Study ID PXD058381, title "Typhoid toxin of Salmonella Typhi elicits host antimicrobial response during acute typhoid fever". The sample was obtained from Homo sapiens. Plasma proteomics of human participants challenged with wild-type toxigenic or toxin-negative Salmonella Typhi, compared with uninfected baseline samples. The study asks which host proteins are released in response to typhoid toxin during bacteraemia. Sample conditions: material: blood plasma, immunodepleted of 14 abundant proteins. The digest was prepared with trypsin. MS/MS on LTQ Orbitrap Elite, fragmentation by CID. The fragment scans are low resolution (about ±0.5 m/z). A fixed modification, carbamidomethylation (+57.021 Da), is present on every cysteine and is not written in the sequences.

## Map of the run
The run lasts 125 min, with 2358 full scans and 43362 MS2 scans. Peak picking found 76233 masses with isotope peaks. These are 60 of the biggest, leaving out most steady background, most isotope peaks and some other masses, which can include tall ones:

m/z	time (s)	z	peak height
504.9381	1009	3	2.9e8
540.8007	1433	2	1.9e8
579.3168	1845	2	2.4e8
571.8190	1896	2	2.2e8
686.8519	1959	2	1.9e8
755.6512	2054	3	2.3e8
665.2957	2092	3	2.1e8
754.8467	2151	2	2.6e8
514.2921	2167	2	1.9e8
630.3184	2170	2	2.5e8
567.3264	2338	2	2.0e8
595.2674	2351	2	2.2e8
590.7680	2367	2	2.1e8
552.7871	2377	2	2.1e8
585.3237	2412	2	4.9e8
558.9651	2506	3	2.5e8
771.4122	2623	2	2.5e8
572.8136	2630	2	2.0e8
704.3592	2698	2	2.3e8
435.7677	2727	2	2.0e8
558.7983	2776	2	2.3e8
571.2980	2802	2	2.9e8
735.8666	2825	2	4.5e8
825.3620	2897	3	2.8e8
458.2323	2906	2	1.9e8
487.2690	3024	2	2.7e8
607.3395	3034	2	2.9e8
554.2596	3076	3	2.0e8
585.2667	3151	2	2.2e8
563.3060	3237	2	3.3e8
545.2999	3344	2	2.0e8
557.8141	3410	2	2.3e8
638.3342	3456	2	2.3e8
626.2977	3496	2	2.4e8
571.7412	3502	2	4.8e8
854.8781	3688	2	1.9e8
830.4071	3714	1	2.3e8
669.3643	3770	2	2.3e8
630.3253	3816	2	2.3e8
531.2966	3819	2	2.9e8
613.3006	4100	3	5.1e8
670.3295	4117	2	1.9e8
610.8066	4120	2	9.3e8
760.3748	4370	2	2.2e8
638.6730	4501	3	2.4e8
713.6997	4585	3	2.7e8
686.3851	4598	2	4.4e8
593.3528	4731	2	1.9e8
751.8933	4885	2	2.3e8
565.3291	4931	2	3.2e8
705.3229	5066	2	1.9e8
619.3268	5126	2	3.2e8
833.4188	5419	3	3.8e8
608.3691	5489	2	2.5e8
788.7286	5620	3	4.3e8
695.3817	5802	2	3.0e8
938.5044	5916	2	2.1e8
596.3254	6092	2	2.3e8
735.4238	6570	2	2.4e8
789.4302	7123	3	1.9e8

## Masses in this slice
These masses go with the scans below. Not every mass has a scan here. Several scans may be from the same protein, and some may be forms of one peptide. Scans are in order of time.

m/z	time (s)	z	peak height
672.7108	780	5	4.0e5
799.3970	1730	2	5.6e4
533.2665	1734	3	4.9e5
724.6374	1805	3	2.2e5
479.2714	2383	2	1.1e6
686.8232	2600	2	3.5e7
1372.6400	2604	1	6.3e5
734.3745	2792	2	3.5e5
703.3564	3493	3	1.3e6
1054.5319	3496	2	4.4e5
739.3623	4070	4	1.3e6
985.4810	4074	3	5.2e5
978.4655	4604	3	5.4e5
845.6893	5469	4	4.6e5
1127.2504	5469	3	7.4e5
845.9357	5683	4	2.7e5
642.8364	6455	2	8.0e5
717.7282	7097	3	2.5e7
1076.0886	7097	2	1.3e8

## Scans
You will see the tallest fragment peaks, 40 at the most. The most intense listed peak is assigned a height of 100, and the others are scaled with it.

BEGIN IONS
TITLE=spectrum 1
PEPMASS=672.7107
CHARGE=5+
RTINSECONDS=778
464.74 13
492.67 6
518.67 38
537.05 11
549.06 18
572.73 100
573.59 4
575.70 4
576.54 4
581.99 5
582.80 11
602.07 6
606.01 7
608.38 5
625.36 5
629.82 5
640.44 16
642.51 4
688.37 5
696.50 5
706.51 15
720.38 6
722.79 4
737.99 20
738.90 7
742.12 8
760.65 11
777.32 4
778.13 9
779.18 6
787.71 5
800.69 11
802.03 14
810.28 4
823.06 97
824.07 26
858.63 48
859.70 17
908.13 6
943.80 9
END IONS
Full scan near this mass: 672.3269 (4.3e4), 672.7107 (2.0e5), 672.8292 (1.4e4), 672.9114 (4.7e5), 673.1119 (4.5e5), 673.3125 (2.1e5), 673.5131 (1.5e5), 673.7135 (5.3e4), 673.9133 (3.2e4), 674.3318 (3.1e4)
Peptide call: DSPEPGAGLGIGDMAFEGDMGAAGGDGELGSPLRR (45%) / none of these (55%)
Peaks accounted for: 572.73 (y18+++), 823.06 (b17++), 858.63 (y18++)

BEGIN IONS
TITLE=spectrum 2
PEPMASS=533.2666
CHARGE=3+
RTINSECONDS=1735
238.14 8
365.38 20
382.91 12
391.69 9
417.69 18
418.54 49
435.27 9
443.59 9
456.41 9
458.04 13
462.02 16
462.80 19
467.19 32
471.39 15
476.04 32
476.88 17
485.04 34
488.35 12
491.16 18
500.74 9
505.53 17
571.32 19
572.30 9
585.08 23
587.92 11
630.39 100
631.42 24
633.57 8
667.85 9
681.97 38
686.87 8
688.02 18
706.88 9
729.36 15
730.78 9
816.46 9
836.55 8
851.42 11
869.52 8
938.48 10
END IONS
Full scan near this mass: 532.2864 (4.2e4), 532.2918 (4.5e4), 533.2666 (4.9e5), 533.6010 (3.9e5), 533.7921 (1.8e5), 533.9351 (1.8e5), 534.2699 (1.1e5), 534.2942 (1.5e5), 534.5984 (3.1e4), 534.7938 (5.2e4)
Peptide call: PKEDTPNSVWEPAK (85%) / none of these (15%)
Peaks accounted for: 630.39 (y5), 681.97 (b12-H2O++), 485.04 (b9++), 476.04 (b9-H2O++), 631.42 (y5 M+1), 365.38 (y6++), 571.32 (b5), 729.36 (y6), 382.91 (b7-H2O++), 851.42 (b8-H2O), 391.69 (b7++), 816.46 (y7), 572.30 (b5 M+1), 435.27 (b8++), 869.52 (b8), 686.87 (y12++), 633.57 (b11-H2O++)

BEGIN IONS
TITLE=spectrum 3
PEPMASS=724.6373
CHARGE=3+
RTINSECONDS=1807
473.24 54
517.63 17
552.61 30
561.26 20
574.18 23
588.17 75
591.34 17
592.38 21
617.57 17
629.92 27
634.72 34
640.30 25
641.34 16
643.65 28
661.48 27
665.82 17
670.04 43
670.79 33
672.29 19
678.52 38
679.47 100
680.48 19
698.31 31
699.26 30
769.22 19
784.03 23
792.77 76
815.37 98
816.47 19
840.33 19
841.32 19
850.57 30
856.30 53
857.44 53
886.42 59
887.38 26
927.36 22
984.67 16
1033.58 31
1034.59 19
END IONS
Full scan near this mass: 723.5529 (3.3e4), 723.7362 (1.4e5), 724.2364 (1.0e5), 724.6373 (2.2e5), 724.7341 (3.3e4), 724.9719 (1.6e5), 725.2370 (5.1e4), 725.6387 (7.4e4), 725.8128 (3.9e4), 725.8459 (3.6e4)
Peptide call: GM[Oxidation]DSCKGDSGGAFAVQDPNDK (90%)
Peaks accounted for: 679.47 (b14++), 815.37 (y7), 792.77 (b16++), 588.17 (y5), 886.42 (y8), 473.24 (y4), 1033.58 (y9), 850.57 (b17++), 643.65 (b13++), 887.38 (y8 M+1), 784.03 (b16-H2O++), 927.36 (y18++), 561.26 (b12-H2O++), 1034.59 (y9 M+1), 816.47 (y7 M+1), 984.67 (y19++)

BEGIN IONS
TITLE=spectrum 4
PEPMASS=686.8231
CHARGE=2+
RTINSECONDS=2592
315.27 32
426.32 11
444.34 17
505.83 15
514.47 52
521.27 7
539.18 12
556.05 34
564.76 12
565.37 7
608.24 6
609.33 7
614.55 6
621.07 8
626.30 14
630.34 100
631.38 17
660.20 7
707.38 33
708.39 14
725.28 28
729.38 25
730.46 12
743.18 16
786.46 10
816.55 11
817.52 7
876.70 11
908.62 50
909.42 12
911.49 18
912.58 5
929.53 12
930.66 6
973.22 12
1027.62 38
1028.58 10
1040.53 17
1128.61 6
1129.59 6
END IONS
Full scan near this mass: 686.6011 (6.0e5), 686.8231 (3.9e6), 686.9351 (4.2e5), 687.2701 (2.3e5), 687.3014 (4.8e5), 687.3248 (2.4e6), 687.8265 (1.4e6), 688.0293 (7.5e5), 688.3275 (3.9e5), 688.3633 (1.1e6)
Compared with scan 2, the neutral mass is about 225.15 Da lighter. Recurring here: scan 2's y5, y6 and y7.
Peptide call: EDTPNSVWEPAK (99%)
Peaks accounted for: 630.34 (y5), 514.47 (y9++), 1027.62 (y9), 556.05 (y10-H2O++), 315.27 (y3), 725.28 (b7-H2O), 729.38 (y6), 911.49 (b8-H2O), 444.34 (y4), 631.38 (y5 M+1), 1040.53 (b9-H2O), 743.18 (b7), 626.30 (b6-H2O), 564.76 (y10++), 929.53 (b8), 539.18 (b5-H2O), 730.46 (y6 M+1), 816.55 (y7), 1028.58 (y9 M+1), 817.52 (y7 M+1), 1128.61 (y10)

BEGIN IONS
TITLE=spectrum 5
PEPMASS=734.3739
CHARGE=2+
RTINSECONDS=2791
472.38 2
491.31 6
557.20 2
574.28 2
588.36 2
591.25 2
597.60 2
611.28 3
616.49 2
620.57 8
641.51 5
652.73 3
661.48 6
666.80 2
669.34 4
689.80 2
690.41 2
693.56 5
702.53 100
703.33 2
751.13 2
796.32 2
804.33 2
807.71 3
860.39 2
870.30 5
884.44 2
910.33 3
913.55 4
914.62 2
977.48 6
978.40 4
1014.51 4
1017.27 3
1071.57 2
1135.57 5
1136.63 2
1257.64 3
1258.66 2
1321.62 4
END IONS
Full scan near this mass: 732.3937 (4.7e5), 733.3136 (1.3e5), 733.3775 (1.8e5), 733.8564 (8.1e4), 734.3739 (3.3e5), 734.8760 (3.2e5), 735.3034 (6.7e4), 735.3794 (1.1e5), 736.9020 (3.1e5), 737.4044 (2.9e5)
Peptide call: IDRFM[Oxidation]QAVTGWK (90%)
Peaks accounted for: 620.57 (y10++), 491.31 (y4), 977.48 (b8), 1135.57 (b10), 1321.62 (b11), 978.40 (b8 M+1), 1136.63 (b10 M+1), 860.39 (b7-H2O)

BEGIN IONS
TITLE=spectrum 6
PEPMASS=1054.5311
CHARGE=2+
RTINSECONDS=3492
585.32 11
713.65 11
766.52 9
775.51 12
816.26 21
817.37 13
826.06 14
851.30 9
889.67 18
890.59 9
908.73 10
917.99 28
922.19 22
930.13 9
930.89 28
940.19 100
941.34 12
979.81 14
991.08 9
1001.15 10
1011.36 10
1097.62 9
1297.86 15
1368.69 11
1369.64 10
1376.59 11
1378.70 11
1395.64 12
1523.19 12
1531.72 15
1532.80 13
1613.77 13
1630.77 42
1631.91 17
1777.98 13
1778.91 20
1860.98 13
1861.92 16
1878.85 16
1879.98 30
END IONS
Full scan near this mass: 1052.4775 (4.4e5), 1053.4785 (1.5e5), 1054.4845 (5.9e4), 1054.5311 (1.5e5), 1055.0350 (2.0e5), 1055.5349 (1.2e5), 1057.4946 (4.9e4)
Peptide call: EVKVEKPTADAEAYVFTPN (99%)
Peaks accounted for: 940.19 (y8 or b17++), 1630.77 (b15), 1879.98 (y17), 889.67 (b16++), 1631.91 (b15 M+1), 1878.85 (b17), 1297.86 (b12), 1531.72 (b14), 1532.80 (b14 M+1), 1777.98 (b16), 1860.98 (b17-H2O), 1613.77 (b15-NH3), 1395.64 (y13), 585.32 (b5), 1368.69 (b13), 1011.36 (y9), 1369.64 (b13 M+1), 766.52 (b14++), 1097.62 (b10)

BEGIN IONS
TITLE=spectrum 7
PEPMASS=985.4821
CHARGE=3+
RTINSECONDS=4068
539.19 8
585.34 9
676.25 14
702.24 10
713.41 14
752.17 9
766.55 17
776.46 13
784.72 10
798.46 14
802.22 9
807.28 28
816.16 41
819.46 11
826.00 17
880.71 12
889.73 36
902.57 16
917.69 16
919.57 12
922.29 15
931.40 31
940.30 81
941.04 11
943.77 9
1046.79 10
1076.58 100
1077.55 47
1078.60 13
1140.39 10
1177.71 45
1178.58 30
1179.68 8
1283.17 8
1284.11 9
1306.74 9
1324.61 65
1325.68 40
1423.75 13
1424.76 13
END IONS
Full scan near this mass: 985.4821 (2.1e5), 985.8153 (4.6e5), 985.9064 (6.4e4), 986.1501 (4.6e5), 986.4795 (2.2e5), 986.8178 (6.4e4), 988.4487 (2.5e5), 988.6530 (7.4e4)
Compared with scan 6, the neutral mass is about 846.38 Da heavier. Shared peaks include scan 6's b5, b14++ and b16++.
Peptide call: EVKVEKPTADAEAYVFTPNMICAGGEK (90%)
Peaks accounted for: 1076.58 (y10), 940.30 (b17++), 1324.61 (y12), 1077.55 (y10 M+1), 1177.71 (y11), 816.16 (b15++), 1325.68 (y12 M+1), 889.73 (b16++), 1178.58 (y11 M+1), 766.55 (b14++), 713.41 (b6), 1423.75 (y13), 1424.76 (y13 M+1), 880.71 (b16-H2O++), 585.34 (b5), 1306.74 (y12-H2O), 1283.17 (b23++), 539.19 (y10++)

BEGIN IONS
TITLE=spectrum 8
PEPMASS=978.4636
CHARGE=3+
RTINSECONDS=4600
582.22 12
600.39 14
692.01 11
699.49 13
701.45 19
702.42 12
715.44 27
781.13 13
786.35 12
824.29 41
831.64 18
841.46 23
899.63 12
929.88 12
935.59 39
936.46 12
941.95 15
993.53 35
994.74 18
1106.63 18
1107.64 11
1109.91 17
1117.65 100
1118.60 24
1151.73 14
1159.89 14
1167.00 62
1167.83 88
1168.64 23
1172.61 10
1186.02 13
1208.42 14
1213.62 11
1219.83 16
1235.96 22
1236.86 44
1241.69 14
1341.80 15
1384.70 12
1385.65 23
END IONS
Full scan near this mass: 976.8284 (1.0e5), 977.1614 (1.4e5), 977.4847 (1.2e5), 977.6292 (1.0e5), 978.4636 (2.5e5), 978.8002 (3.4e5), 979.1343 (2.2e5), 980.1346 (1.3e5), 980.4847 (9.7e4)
Peptide call: EGYLHVCSN[Deamidated]GLCCYLLYERPTLSK (35%) / none of these (65%)
Peaks accounted for: 1167.83 (y19++), 935.59 (y23+++), 993.53 (y8), 841.46 (b7-H2O), 1235.96 (y20++), 701.45 (y6), 1106.63 (y9), 1219.83 (y10), 1341.80 (b22-H2O++), 600.39 (b5), 699.49 (b6), 1186.02 (b19-H2O++), 582.22 (b5-H2O), 899.63 (y14-H2O++), 1107.64 (y9 M+1), 1213.62 (b11-H2O), 692.01 (y11++)

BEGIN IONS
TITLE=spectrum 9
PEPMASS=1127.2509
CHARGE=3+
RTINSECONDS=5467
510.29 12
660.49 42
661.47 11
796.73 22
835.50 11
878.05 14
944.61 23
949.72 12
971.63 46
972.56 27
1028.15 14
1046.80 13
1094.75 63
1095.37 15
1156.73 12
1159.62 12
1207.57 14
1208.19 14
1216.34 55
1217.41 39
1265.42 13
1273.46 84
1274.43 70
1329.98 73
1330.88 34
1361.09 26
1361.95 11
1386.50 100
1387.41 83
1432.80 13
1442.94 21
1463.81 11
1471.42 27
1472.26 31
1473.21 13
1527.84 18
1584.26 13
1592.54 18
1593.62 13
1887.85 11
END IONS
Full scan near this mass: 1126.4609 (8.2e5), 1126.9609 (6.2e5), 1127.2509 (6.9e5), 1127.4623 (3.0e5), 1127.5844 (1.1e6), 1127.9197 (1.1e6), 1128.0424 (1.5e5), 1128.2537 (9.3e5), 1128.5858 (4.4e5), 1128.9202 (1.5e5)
Peptide call: VPNQGIIINPMLSDETNICNGKPVDGLTTLR (90%)
Peaks accounted for: 1386.50 (y25++), 1273.46 (y23++), 1329.98 (y24++), 1216.34 (y22++), 971.63 (y9), 660.49 (y6), 972.56 (y9 M+1), 1471.42 (y27++), 1361.09 (b25++), 944.61 (y17++), 1442.94 (y26++), 1592.54 (y29++), 1207.57 (y22-NH3++ or y22-H2O++), 1046.80 (b10 or b19-H2O++), 1156.73 (y11), 1159.62 (b11-H2O), 949.72 (b9), 835.50 (b8), 1887.85 (y17), 661.47 (y6 M+1)

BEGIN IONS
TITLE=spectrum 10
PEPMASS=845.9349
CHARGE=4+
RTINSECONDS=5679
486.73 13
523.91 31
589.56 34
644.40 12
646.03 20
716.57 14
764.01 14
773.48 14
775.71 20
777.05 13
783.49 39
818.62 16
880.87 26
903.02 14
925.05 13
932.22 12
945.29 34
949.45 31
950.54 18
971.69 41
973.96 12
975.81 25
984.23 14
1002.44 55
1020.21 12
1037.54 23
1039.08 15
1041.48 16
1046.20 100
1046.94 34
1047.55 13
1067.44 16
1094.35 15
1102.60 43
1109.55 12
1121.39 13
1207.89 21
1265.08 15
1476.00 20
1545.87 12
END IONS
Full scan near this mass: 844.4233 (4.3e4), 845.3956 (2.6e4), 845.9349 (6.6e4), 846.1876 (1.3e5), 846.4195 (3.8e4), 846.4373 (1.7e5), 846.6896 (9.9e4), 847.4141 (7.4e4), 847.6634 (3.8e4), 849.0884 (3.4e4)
Peptide call: VPNQGIIINPMLSDETNICN[Deamidated]GKPVDGLTTLR (80%) / VPNQGIIINPMLSDETN[Deamidated]ICNGKPVDGLTTLR (5%)
The site of the modification is ambiguous.
Fragments explained for the first candidate: 1046.20 (y19++), 1002.44 (y18++), 1102.60 (y20++), 971.69 (y9), 945.29 (y17++), 589.56 (b11++), 1046.94 (b10 or b19-H2O++), 949.45 (b9), 523.91 (b10++), 880.87 (y16++), 975.81 (b18++), 1207.89 (y22-H2O++), 646.03 (b12++), 1476.00 (b14-NH3), 775.71 (y7), 950.54 (b9 M+1), 818.62 (b8-NH3), 716.57 (y13++), 486.73 (y9++), 925.05 (y25+++)

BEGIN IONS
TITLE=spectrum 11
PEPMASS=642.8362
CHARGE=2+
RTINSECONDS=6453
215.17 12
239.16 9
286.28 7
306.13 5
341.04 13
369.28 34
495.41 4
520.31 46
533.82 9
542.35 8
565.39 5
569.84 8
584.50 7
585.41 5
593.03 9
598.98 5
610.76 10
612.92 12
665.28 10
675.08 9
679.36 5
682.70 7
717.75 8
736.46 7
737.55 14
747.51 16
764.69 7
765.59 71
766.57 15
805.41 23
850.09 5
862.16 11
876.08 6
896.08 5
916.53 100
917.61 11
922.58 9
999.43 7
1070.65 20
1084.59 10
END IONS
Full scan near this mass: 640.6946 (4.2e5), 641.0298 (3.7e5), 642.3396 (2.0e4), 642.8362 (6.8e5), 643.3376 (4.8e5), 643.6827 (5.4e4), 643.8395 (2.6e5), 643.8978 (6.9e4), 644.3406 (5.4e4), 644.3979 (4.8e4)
Peptide call: SLPAPWLSM[Oxidation]APV (85%) / none of these (15%)
Peaks accounted for: 916.53 (y8), 765.59 (b7), 520.31 (y5), 369.28 (b4), 1070.65 (b10), 747.51 (b7-H2O), 766.57 (b7 M+1), 215.17 (y2), 917.61 (y8 M+1), 1084.59 (y10), 999.43 (b9), 286.28 (y3)

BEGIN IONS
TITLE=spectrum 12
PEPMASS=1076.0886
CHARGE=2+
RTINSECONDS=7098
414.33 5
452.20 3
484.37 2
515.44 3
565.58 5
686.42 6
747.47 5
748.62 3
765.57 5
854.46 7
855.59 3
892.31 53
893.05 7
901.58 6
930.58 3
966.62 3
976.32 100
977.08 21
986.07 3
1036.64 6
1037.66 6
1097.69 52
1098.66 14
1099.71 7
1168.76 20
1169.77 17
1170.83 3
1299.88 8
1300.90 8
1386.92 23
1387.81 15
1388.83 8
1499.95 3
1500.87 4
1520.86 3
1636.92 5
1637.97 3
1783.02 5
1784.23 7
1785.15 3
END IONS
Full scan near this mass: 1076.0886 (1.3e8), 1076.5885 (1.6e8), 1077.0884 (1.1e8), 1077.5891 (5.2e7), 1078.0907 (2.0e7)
Relative to scan 11, this peptide measures about 866.50 Da heavier. Shared peaks include that scan's b7. Moved by the same mass: scan 11's y5 to 1386.92 (y13 here), y8 to 1783.02 (y16 here).
Peptide call: SLPAPWLSMAPVSWITPGLK (99%)
Peaks accounted for: 976.32 (y18++), 892.31 (y16++), 1097.69 (y10), 1386.92 (y13), 1168.76 (y11), 1169.77 (y11 M+1), 1387.81 (y13 M+1), 1098.66 (y10 M+1), 1299.88 (y12), 1300.90 (y12 M+1), 1036.64 (b10-H2O), 901.58 (y8), 765.57 (b7), 1636.92 (b15), 1783.02 (y16), 747.47 (b7-H2O), 414.33 (y4), 1500.87 (y14 M+1), 1637.97 (b15 M+1), 1499.95 (y14), 515.44 (y5)

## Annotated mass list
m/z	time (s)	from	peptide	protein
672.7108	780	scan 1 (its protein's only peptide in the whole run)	DSPEPGAGLGIGDMAFEGDMGAAGGDGELGSPLRR (only a guess)	PSD2, if the peptide is right (rests on one peptide)
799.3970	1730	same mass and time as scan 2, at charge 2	PKEDTPNSVWEPAK	C1S
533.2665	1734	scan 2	PKEDTPNSVWEPAK	C1S
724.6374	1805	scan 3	GM[Oxidation]DSCKGDSGGAFAVQDPNDK	C1S
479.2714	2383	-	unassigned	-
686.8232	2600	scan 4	EDTPNSVWEPAK	C1S
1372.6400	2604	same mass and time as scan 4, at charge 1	EDTPNSVWEPAK	C1S
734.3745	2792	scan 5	IDRFM[Oxidation]QAVTGWK	AGT
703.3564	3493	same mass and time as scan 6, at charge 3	EVKVEKPTADAEAYVFTPN	C1S
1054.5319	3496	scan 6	EVKVEKPTADAEAYVFTPN	C1S
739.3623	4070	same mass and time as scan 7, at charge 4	EVKVEKPTADAEAYVFTPNMICAGGEK	C1S
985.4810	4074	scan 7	EVKVEKPTADAEAYVFTPNMICAGGEK	C1S
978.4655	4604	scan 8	EGYLHVCSN[Deamidated]GLCCYLLYERPTLSK (only a guess)	BTD, if the peptide is right
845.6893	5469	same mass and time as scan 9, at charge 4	VPNQGIIINPMLSDETNICNGKPVDGLTTLR	PRG4
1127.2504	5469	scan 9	VPNQGIIINPMLSDETNICNGKPVDGLTTLR	PRG4
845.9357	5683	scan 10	VPNQGIIINPMLSDETNICN[Deamidated]GKPVDGLTTLR (site uncertain)	PRG4
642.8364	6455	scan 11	SLPAPWLSM[Oxidation]APV	A1BG
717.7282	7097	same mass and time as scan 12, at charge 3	SLPAPWLSMAPVSWITPGLK	A1BG
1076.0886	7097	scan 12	SLPAPWLSMAPVSWITPGLK	A1BG

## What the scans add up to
- Scans 2, 3, 4, 6 and 7: 5 peptides of Complement C1s subcomponent (C1S, P09871). These scans cover residues 295-308 and 597-644 of its 688 residues.
- Scans 11 and 12: 2 peptides of Alpha-1B-glycoprotein (A1BG, P04217). These scans cover residues 115-134 of its 495 residues.